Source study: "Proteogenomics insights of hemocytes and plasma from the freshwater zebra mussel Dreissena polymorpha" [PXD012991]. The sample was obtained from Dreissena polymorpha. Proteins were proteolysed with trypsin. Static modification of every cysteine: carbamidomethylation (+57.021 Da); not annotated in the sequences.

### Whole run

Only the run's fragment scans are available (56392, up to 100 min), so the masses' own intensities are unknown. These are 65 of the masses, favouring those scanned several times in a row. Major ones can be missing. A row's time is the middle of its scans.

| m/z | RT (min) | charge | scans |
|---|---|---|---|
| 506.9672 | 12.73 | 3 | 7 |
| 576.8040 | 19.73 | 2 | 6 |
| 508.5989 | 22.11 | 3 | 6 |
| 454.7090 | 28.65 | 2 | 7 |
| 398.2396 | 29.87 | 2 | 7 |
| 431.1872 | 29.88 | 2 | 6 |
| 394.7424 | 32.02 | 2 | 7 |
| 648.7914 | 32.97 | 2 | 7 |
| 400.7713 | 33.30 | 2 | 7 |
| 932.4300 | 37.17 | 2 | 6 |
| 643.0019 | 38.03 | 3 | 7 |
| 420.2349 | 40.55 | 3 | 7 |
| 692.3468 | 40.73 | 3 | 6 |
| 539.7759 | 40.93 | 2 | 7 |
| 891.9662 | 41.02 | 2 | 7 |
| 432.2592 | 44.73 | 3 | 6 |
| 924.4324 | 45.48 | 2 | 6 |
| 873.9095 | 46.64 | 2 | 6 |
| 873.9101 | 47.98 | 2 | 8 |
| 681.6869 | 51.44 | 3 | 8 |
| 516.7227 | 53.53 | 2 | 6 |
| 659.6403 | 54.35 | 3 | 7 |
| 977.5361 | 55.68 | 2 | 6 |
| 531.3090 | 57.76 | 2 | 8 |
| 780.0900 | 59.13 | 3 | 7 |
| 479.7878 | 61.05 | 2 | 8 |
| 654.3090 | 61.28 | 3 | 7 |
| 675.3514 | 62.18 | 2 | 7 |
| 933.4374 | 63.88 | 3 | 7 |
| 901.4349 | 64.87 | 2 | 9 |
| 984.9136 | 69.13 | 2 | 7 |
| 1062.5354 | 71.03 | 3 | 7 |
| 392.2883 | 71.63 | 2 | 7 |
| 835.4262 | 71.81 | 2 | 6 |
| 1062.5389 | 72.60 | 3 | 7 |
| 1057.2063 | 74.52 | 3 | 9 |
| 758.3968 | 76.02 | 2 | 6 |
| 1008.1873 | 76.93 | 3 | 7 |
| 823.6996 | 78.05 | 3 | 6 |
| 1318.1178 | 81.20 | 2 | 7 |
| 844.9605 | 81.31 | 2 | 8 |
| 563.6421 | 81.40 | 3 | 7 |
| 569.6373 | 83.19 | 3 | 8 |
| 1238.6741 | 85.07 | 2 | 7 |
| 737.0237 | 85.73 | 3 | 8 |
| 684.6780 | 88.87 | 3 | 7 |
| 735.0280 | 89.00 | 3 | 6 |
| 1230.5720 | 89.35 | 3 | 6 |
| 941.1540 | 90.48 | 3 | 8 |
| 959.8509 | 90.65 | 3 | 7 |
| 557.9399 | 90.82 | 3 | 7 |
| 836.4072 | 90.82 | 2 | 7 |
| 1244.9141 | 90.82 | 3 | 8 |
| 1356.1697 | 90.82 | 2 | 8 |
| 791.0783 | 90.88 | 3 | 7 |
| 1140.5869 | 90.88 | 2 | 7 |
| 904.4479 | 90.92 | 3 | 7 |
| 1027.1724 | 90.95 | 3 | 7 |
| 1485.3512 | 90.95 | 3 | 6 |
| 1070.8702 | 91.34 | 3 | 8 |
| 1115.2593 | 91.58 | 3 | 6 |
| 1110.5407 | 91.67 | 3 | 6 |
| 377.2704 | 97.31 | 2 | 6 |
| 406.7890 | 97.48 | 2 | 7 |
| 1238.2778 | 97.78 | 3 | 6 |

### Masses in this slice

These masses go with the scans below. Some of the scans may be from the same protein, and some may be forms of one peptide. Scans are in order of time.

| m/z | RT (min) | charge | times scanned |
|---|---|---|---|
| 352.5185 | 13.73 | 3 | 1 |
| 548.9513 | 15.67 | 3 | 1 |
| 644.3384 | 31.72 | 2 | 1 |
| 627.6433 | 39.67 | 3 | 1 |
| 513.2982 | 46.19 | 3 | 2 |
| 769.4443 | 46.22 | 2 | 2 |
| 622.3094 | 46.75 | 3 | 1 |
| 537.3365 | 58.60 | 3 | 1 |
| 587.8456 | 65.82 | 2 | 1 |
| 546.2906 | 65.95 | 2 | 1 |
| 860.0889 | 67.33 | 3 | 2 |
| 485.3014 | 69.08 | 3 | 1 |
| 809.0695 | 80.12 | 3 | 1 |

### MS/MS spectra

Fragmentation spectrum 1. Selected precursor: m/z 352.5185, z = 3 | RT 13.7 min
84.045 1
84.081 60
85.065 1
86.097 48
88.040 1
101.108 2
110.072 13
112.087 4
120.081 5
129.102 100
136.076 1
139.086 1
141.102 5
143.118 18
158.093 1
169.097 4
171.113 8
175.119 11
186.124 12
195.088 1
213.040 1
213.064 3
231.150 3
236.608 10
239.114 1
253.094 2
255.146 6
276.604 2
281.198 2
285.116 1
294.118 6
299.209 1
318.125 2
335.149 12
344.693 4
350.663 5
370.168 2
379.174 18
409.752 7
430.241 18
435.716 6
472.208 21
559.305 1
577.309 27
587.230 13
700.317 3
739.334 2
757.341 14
Annotation: 84.081 imm. K-NH3, 86.097 imm. L/I, 472.208 y3, 143.118 IG-CO internal, 379.174 y6^2+, 757.341 y6, 110.072 imm. H, 587.230 y4, 335.149 y2, 186.124 b2, 175.119 y1, 236.608 y3^2+, 171.113 IG internal, 294.118 y4^2+, 435.716 y7^2+, 350.663 y5^2+, 141.102 b3-H2O^2+, 169.097 b2-NH3, 112.087 imm. R-NH3, 700.317 y5, 370.168 y6-H2O^2+, 739.334 y6-H2O, 253.094 DH internal, 318.125 y2-NH3, 101.108 imm. K, 281.198 b3-H2O, 299.209 b3, 158.093 y1-NH3, 88.040 imm. D, 285.116 y4-H2O^2+
Peptide call: GKIGLDHCR
Probability: 99%
Also possible: none close
Protein: RNA helicase (DPMN_135998, A0A9D4JDD9)

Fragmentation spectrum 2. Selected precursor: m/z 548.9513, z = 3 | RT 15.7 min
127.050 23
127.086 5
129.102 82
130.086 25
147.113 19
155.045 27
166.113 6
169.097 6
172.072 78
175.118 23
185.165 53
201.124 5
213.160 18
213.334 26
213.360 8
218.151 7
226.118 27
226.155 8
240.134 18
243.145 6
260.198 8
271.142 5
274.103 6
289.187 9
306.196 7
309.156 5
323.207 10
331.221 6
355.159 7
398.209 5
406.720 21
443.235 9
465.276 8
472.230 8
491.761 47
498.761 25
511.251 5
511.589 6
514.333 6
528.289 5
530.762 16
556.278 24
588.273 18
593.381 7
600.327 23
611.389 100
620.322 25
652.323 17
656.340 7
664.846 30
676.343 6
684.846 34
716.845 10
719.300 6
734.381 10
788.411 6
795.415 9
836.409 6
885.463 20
Annotation: 185.165 a2, 684.846 y12-CH4SO^2+, 498.761 y9-CH4SO^2+, 620.322 y11-CH4SO^2+, 556.278 y10-CH4SO^2+, 175.118 y1, 406.720 y7^2+, 213.160 b2, 588.273 y10^2+, 652.323 y11^2+, 530.762 y9^2+, 716.845 y12^2+, 795.415 y7-NH3, 443.235 y3-NH3, 166.113 y2^2+, 511.589 y13^3+ 13C, 331.221 y2, 511.251 y13^3+, 398.209 y7-NH3^2+
Peptide call: IVEKDTM[Oxidation]PPTGERR
Probability: 99%
Also possible: none close
Protein: RNA helicase (DPMN_135998, A0A9D4JDD9)

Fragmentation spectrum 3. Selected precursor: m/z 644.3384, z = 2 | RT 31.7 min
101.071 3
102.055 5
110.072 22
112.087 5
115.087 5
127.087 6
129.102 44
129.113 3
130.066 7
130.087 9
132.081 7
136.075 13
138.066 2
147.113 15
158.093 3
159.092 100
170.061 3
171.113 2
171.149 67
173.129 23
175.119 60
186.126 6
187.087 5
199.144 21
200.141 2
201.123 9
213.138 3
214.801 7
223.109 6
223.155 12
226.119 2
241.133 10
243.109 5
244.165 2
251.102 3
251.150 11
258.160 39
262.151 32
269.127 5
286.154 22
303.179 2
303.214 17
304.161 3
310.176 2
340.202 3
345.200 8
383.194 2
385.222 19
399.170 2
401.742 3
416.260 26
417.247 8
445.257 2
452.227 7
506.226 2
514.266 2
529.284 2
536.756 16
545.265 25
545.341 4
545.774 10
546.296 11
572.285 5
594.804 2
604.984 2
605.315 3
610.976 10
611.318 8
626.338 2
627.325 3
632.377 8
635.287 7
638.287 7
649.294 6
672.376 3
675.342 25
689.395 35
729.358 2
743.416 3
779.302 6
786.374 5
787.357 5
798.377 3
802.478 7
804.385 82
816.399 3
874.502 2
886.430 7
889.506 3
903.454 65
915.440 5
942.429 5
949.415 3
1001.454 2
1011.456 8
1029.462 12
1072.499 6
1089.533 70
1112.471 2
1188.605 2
Annotation: 159.092 imm. W, 804.385 y6, 1089.533 y8, 171.149 a2, 903.454 y7, 175.119 y1, 258.160 VW-CO internal, 675.342 y5, 545.265 y8^2+, 286.154 VW internal, 199.144 b2, 385.222 b3, 303.214 y2, 536.756 y8-NH3^2+, 546.296 y4, 886.430 y7-NH3, 452.227 y7^2+, 1072.499 y8-NH3, 786.374 y6-H2O, 112.087 imm. R-NH3, 787.357 y6-NH3, 102.055 imm. E, 129.113 imm. R, 158.093 y1-NH3, 514.266 VWVE internal, 1188.605 y9, 594.804 y9^2+
Peptide call: VVWVEENEKR
Probability: 99%
Also possible: none close
Protein: RNA helicase (DPMN_135998, A0A9D4JDD9)

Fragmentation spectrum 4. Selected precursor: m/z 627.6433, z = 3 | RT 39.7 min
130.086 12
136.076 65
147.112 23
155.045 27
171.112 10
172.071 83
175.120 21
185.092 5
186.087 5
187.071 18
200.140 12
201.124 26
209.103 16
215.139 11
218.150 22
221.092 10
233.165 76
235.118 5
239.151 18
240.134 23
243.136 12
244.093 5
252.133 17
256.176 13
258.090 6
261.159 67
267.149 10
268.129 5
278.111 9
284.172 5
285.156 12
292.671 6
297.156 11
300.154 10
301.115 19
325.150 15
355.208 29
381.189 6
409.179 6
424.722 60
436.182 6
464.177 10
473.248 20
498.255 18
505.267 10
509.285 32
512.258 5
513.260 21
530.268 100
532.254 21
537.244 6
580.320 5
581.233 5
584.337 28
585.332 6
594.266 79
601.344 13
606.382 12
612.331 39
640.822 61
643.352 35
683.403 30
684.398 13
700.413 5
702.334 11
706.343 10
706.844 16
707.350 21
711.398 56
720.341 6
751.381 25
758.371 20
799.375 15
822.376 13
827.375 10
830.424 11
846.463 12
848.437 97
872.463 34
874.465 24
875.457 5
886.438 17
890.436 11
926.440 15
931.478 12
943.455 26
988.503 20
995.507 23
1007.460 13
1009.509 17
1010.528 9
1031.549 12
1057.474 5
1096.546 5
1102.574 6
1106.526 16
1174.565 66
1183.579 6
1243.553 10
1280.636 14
Annotation: 530.268 b10^2+, 594.266 y5, 1174.565 b11, 136.076 imm. Y, 711.398 b6, 612.331 b5, 643.352 y6-CH4SO, 683.403 a6, 584.337 a5, 943.455 y10-CH4SO, 874.465 b7, 175.120 y1, 707.350 y6, 513.260 b4, 988.503 b9, 473.248 y4-CH4SO, 301.115 GGAD internal, 239.151 b2-NH3, 886.438 y9-CH4SO, 1106.526 y11-CH4SO, 822.376 y7, 256.176 b2, 1007.460 y10, 846.463 a7, 931.478 b8, 300.154 ADI internal, 537.244 y4, 244.093 GAD internal, 186.087 GGA internal
Peptide call: VRPCVVYGGADIGSQM[Oxidation]R
Probability: 99%
Also possible: none close
Protein: RNA helicase (DPMN_135998, A0A9D4JDD9)
Probable co-eluting peptide: GNLGEMPSSHGDVFVHAK, 3+, precursor 627.97. Ions: 147.112 y1, 172.071 b2, 218.150 y2, 285.156 b3, 355.208 y3, 601.344 y5, 700.413 y6, 872.463 y8, 1096.546 y10, 1183.579 y11, 1280.636 y12

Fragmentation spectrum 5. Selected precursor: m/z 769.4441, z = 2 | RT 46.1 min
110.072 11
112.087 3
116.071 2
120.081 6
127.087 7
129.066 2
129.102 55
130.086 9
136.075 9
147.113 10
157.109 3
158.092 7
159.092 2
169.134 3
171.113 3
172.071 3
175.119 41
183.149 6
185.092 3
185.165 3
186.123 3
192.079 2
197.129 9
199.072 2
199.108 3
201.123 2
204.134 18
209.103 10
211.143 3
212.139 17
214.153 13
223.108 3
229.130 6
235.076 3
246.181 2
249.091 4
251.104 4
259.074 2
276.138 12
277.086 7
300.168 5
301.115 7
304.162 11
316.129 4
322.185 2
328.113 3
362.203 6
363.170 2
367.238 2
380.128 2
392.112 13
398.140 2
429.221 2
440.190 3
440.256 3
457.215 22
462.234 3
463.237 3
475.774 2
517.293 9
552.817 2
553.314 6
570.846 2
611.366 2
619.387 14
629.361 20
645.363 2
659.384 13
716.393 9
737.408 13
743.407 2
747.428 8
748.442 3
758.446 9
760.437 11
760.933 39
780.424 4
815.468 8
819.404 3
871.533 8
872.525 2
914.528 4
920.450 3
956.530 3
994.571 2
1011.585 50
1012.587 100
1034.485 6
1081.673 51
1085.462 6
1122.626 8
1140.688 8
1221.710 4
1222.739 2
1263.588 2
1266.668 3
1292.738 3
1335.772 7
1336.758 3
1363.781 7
Annotation: 1081.673 y11, 175.119 y1, 760.933 p-NH3^2+, 457.215 b4, 619.387 y12^2+, 659.384 y7, 760.437 p-H2O^2+, 517.293 b10-H2O^2+, 758.446 y8, 871.533 y9, 1122.626 b11, 1363.781 b14, 1335.772 a14, 301.115 b3, 158.092 y1-NH3, 229.130 y2-NH3, 300.168 y3-NH3, 112.087 imm. R-NH3, 172.071 b2, 440.190 b4-NH3, 157.109 y1-H2O, 440.256 b8^2+, 1292.738 b13, 429.221 a4, 475.774 b9^2+, 552.817 b11-H2O^2+
Peptide call: NGERPILVATAVAAR
Probability: 99%
Also possible: none close
Protein: RNA helicase (DPMN_135998, A0A9D4JDD9)
Probable co-eluting peptide: YSM[Oxidation]KPVVAVLEER, 2+, precursor 768.90. Ions: 251.104 b2, 304.162 y2, 398.140 b3, 716.393 y6, 914.528 y8, 1011.585 y9

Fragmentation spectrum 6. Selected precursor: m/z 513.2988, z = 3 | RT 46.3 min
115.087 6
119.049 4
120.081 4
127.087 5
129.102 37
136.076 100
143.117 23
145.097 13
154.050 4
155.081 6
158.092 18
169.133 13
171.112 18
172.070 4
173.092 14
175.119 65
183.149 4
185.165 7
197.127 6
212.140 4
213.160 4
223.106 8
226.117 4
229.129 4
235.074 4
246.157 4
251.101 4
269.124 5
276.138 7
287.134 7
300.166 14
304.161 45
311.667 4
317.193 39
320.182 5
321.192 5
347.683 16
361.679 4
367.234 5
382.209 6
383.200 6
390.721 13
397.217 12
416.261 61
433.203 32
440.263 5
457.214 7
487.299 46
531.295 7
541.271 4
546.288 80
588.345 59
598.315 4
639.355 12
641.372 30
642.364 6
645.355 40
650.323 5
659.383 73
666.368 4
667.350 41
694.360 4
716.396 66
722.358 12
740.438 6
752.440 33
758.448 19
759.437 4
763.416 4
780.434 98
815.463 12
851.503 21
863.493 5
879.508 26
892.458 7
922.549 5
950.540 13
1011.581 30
The same neutral mass as scan 5, in a different charge state and at about the same time. Shared peaks include that scan's b2, b4, y1, y7 and y8.
Annotation: 780.434 b7, 659.383 y7, 175.119 y1, 416.261 y4, 588.345 y6, 487.299 y5, 667.350 b6, 317.193 y3, 752.440 a7, 641.372 y7-H2O, 879.508 b8, 143.117 VA-CO internal, 851.503 a8, 758.448 y8, 158.092 y1-NH3, 171.112 VA internal, 300.166 y3-NH3, 173.092 AT internal, 950.540 b9, 145.097 AT-CO internal, 390.721 b7^2+, 639.355 a6, 185.165 LV-CO internal, 457.214 b4, 382.209 b7-NH3^2+, 740.438 y8-H2O, 155.081 AT-H2O internal, 383.200 ERP internal, 269.124 b5-NH3^2+, 321.192 y7-H2O^2+, 650.323 b6-NH3, 922.549 a9, 763.416 b7-NH3, 172.070 b2, 213.160 LV internal, 229.129 y2-NH3, 246.157 y2
Peptide call: NGERPILVATAVAAR
Probability: 99%
Also possible: none close
Protein: RNA helicase (DPMN_135998, A0A9D4JDD9)
Probable co-eluting peptide: YSM[Oxidation]KPVVAVLEER, 3+, precursor 512.94. Ions: 251.101 b2, 304.161 y2, 433.203 y3, 546.288 y4, 645.355 y5, 716.396 y6, 815.463 y7, 892.458 b8, 1011.581 y9

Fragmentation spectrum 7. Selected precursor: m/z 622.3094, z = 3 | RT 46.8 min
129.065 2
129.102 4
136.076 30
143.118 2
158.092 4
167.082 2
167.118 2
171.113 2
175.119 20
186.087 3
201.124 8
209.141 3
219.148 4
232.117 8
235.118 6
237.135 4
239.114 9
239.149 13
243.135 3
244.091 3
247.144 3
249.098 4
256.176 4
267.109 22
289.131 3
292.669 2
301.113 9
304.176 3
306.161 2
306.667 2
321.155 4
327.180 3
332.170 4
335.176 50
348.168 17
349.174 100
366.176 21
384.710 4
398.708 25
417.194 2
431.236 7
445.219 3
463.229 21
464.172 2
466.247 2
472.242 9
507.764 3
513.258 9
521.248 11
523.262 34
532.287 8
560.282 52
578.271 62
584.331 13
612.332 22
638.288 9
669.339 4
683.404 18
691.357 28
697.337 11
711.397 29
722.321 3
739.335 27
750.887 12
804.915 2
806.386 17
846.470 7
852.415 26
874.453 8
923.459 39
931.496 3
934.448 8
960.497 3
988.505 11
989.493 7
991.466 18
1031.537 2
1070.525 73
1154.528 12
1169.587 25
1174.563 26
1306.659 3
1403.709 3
Compared with scan 4, the neutral mass is about 16.00 Da lighter. Recurring here: that scan's b4, b5, b6, b7, b8, b9, b11 and y1. Shifted by that mass: scan 4's y4 to 521.248, y5 to 578.271, y6 to 691.357, y7 to 806.386, y10 to 991.466.
Annotation: 578.271 y5, 136.076 imm. Y, 711.397 b6, 691.357 y6, 1174.563 b11, 612.332 b5, 175.119 y1, 991.466 y10, 683.404 a6, 806.386 y7, 584.331 a5, 239.149 b2-NH3, 1154.528 y11, 521.248 y4, 988.505 b9, 513.258 b4, 301.113 GGAD internal, 874.453 b7, 934.448 y9, 846.470 a7, 256.176 b2, 158.092 y1-NH3, 931.496 b8, 289.131 y2-NH3, 244.091 GAD internal, 186.087 GGA internal, 417.194 y3-NH3, 306.161 y2, 466.247 b8^2+, 306.667 b5^2+
Peptide call: VRPCVVYGGADIGSQMR
Probability: 99%
Also possible: none close
Protein: RNA helicase (DPMN_135998, A0A9D4JDD9)
Probable co-eluting peptide: HEVPPHVFAITDNAYR, 3+, precursor 622.65. Ions: 267.109 b2, 366.176 b3, 463.229 b4, 523.262 y4, 560.282 b5, 638.288 y5, 739.335 y6, 923.459 y8, 1070.525 y9, 1306.659 y11, 1403.709 y12

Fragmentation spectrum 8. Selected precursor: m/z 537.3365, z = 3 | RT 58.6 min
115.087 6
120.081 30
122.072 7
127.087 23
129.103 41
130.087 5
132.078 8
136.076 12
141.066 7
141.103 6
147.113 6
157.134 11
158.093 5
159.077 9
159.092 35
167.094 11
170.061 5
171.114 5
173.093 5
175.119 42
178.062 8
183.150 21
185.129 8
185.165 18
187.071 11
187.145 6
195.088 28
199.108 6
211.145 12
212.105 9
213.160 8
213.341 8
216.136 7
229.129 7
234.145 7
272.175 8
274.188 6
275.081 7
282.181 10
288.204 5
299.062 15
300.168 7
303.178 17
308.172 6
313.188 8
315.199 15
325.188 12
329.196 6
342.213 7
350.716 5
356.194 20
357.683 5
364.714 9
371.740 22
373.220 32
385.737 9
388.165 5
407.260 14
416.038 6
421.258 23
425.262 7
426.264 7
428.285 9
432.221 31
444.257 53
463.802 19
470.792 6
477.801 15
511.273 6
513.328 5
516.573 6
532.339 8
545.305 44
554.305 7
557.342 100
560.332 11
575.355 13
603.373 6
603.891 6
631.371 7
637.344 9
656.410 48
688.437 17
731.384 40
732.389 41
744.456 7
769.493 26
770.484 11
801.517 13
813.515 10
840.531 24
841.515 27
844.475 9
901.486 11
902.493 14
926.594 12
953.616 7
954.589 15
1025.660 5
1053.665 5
Annotation: 557.342 y5, 444.257 y4, 656.410 y6, 175.119 y1, 373.220 y3, 120.081 imm. F, 841.515 b7, 769.493 y7, 840.531 y8, 421.258 b7^2+, 356.194 y3-NH3, 477.801 b8^2+, 954.589 b8, 926.594 a8, 560.332 b4, 813.515 a7, 282.181 PLA internal, 385.737 b6^2+, 532.339 a4, 953.616 y9, 329.196 b5^2+, 158.093 y1-NH3, 1053.665 b9, 1025.660 a9
Peptide call: RKQFPLALVLAPTR
Probability: 99%
Also possible: none close
Protein: RNA helicase (DPMN_135998, A0A9D4JDD9)
Probable co-eluting peptide: NCLLTVSIR, 2+, precursor 538.30. Ions: 275.081 b2, 288.204 y2, 388.165 b3, 575.355 y5, 688.437 y6, 801.517 y7, 901.486 b8

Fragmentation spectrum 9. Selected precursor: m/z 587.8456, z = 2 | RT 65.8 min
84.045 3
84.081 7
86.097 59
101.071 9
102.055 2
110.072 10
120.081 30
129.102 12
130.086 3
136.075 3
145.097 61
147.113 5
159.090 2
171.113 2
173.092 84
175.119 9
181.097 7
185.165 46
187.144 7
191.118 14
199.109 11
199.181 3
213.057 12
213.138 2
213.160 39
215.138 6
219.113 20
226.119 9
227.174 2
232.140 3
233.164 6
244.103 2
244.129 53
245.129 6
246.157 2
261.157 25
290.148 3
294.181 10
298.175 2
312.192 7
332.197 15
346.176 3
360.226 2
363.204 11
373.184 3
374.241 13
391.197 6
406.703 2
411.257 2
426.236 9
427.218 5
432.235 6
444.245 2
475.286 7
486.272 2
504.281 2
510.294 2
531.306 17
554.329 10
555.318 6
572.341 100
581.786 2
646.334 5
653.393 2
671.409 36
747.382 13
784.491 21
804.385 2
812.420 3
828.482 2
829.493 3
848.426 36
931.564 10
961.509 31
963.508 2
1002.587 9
Annotation: 572.341 y5, 173.092 b2, 145.097 a2, 86.097 imm. L/I, 244.129 b3, 185.165 LV-CO internal, 213.160 LV internal, 671.409 y6, 120.081 imm. F, 261.157 y2, 784.491 y7, 219.113 AF internal, 332.197 AFL internal, 191.118 AF-CO internal, 374.241 y3, 129.102 y1-H2O, 199.109 PT internal, 363.204 a4, 931.564 y8, 554.329 y5-H2O, 294.181 PTL-H2O internal, 426.236 PTLN internal, 226.119 b3-H2O, 187.144 TL-CO internal, 312.192 PTL internal, 475.286 y4, 181.097 PT-H2O internal, 84.081 imm. K-NH3, 391.197 b4, 555.318 y5-NH3, 215.138 TL internal, 147.113 y1, 373.184 b4-H2O, 130.086 y1-NH3, 290.148 AAF internal, 504.281 b5, 486.272 b5-H2O, 298.175 VPT internal, 360.226 FLV internal, 171.113 PT-CO internal, 653.393 y6-H2O, 411.257 LVPT internal
Peptide call: TAAFLVPTLNK
Probability: 99%
Also possible: none close
Protein: RNA helicase (DPMN_135998, A0A9D4JDD9)

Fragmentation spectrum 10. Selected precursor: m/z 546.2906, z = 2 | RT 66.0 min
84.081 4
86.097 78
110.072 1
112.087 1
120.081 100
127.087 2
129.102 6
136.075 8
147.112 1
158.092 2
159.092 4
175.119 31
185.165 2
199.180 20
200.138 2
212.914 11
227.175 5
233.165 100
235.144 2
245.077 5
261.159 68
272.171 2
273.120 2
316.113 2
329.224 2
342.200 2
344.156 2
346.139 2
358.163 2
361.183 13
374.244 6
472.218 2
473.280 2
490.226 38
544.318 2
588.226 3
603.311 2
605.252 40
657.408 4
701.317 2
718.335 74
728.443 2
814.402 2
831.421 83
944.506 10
Annotation: 120.081 imm. F, 233.165 a2, 831.421 y7, 86.097 imm. L/I, 718.335 y6, 261.159 b2, 605.252 y5, 490.226 y4, 175.119 y1, 199.180 LI-CO internal, 361.183 y3, 944.506 y8, 374.244 b3, 227.175 LI internal, 245.077 DE internal, 588.226 y5-NH3, 344.156 y3-NH3, 358.163 LDE internal, 158.092 y1-NH3, 273.120 y2-NH3, 472.218 y4-H2O, 342.200 ILD internal, 316.113 DEA internal, 112.087 imm. R-NH3
Peptide call: FLILDEADR
Probability: 99%
Also possible: none close
Protein: RNA helicase (DPMN_135998, A0A9D4JDD9)
Probable co-eluting peptide: DTFALAAAVGR, 2+, precursor 546.30. Ions: 473.280 y5, 544.318 y6, 657.408 y7, 728.443 y8

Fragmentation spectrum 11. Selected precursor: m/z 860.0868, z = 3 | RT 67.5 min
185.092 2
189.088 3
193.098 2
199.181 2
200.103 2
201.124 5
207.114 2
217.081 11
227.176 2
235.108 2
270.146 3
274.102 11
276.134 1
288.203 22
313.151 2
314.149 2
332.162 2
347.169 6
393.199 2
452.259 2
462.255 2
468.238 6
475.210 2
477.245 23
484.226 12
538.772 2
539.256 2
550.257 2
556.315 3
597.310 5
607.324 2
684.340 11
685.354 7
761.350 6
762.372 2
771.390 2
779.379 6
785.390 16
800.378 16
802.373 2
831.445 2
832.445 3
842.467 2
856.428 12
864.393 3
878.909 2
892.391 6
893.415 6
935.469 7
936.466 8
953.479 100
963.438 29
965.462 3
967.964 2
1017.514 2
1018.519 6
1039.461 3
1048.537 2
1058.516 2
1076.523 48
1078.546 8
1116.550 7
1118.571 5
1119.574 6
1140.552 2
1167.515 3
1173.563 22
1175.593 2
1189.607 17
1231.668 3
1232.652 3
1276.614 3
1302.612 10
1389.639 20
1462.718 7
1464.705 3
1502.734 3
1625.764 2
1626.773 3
Annotation: 953.479 y9, 1076.523 b10, 963.438 b9, 477.245 y9^2+, 1173.563 y11, 1389.639 y13, 1189.607 b11, 785.390 y7, 800.378 b8, 484.226 y4, 856.428 y8, 217.081 SE internal, 274.102 SEG internal, 684.340 y6, 1302.612 y12, 936.466 y9-NH3, 1462.718 b14, 935.469 y9-H2O, 685.354 b7, 1116.550 y10, 347.169 y3, 468.238 y9-H2O^2+, 201.124 IS internal, 597.310 y5, 556.315 b6, 1626.773 b15 13C, 1502.734 y14, 189.088 TS internal, 270.146 b6-NH3^2+, 393.199 y7^2+, 607.324 PATSIH internal, 538.772 b10^2+, 1058.516 b10-H2O, 1625.764 b15, 1048.537 a10, 332.162 YPA internal, 550.257 y10-NH3^2+, 227.176 LI internal, 199.181 LI-CO internal
Peptide call: KGADALEDYLISEGYPATSIHGDR
Probability: 99%
Also possible: none close
Protein: RNA helicase (DPMN_135998, A0A9D4JDD9)

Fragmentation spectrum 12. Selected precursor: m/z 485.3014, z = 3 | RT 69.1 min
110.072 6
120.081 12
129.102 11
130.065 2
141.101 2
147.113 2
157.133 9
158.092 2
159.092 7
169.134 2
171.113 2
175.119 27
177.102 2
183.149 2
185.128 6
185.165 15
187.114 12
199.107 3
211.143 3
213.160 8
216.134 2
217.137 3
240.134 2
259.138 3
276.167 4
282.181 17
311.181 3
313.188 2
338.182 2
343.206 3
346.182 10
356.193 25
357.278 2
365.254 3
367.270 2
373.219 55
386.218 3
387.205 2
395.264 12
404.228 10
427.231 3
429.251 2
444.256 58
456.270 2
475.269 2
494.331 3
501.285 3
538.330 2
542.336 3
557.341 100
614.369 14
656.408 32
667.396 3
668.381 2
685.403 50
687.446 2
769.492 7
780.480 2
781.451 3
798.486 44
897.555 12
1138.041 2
Against scan 8, this peptide measures about 156.11 Da lighter. The peaks in common include scan 8's y1, y3, y4, y5, y6 and y7. Moved by the same mass, divided by the ion's charge: scan 8's b4 to 404.228 (b3 here), b7 to 685.403 (b6 here), b7^2+ to 343.206 (b6^2+ here), b8 to 798.486 (b7 here), b9 to 897.555 (b8 here).
Annotation: 557.341 y5, 444.256 y4, 373.219 y3, 685.403 b6, 798.486 b7, 656.408 y6, 175.119 y1, 356.193 y3-NH3, 282.181 PLA internal, 185.165 LV-CO internal, 614.369 b5, 120.081 b2-H2O^2+, 897.555 b8, 187.114 y3^2+, 395.264 PLAL internal, 404.228 b3, 157.133 LA-CO internal, 213.160 LV internal, 769.492 y7, 185.128 LA internal, 276.167 y2, 343.206 b6^2+, 211.143 PL internal, 667.396 b6-H2O, 494.331 PLALV internal, 259.138 y2-NH3, 427.231 y4-NH3, 386.218 b3-H2O, 199.107 PT internal, 501.285 b4, 668.381 b6-NH3, 183.149 PL-CO internal, 780.480 b7-H2O, 171.113 PT-CO internal, 387.205 b3-NH3, 158.092 y1-NH3, 240.134 b2-NH3, 429.251 FPLA internal
Peptide call: KQFPLALVLAPTR
Probability: 99%
Also possible: none close
Protein: RNA helicase (DPMN_135998, A0A9D4JDD9)

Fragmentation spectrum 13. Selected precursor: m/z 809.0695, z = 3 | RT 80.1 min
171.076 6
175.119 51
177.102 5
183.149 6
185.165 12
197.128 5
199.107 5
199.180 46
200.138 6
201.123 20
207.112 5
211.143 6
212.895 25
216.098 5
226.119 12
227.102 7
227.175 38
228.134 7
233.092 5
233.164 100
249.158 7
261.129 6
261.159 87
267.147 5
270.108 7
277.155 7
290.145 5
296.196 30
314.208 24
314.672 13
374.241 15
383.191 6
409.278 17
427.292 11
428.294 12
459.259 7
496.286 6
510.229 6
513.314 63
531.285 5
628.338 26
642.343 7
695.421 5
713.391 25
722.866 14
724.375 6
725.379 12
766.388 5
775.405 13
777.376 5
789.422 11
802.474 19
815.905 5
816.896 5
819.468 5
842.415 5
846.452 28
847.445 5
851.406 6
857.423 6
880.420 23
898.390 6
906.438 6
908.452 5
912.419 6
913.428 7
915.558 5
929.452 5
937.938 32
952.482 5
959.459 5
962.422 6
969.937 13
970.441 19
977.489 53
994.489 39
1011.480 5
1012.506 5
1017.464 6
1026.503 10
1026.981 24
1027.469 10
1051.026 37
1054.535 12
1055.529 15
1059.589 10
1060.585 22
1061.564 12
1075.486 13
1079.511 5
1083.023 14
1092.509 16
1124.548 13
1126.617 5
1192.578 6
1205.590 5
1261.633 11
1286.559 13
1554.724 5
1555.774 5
Compared with scan 10, the neutral mass is about 1333.62 Da heavier. The peaks in common include scan 10's b2, b3 and y1.
Annotation: 233.164 a2, 261.159 b2, 513.314 y4, 977.489 y8, 175.119 y1, 1051.026 y18-CH4SO^2+, 937.938 y16-CH4SO^2+, 846.452 y7, 713.391 b6-H2O, 880.420 y15-CH4SO^2+, 970.441 y16^2+ 13C, 1092.509 y9, 374.241 b3, 1083.023 y18^2+, 1075.486 y9-NH3, 969.937 y16^2+, 789.422 y6, 1017.464 y17-H2O^2+, 496.286 y4-NH3, 912.419 y15^2+, 1205.590 y10, 959.459 y8-H2O
Peptide call: FLILDEADRM[Oxidation]LDMGFEPQIR
Probability: 99%
Also possible: none close
Protein: RNA helicase (DPMN_135998, A0A9D4JDD9)

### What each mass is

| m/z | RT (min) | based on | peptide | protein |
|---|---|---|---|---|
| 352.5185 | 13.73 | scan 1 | GKIGLDHCR | RNA helicase (A0A9D4JDD9) |
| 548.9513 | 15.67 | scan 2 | IVEKDTM[Oxidation]PPTGERR | RNA helicase (A0A9D4JDD9) |
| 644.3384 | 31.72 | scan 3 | VVWVEENEKR | RNA helicase (A0A9D4JDD9) |
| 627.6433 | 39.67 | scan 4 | VRPCVVYGGADIGSQM[Oxidation]R | RNA helicase (A0A9D4JDD9) |
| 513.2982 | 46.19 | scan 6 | NGERPILVATAVAAR | RNA helicase (A0A9D4JDD9) |
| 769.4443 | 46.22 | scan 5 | NGERPILVATAVAAR | RNA helicase (A0A9D4JDD9) |
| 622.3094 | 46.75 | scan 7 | VRPCVVYGGADIGSQMR | RNA helicase (A0A9D4JDD9) |
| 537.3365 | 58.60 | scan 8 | RKQFPLALVLAPTR | RNA helicase (A0A9D4JDD9) |
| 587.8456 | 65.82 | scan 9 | TAAFLVPTLNK | RNA helicase (A0A9D4JDD9) |
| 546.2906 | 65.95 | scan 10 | FLILDEADR | RNA helicase (A0A9D4JDD9) |
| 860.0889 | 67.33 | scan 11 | KGADALEDYLISEGYPATSIHGDR | RNA helicase (A0A9D4JDD9) |
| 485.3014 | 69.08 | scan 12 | KQFPLALVLAPTR | RNA helicase (A0A9D4JDD9) |
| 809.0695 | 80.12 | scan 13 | FLILDEADRM[Oxidation]LDMGFEPQIR | RNA helicase (A0A9D4JDD9) |

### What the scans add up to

- Scans 1, 2, 3, 4, 5, 6, 7, 8, 9, 10, 11, 12 and 13: 11 peptides of RNA helicase (DPMN_135998, A0A9D4JDD9). These scans cover residues 344-354, 377-390, 409-425, 448-476, 478-491, 533-542, 578-601 and 615-629 of its 784 residues.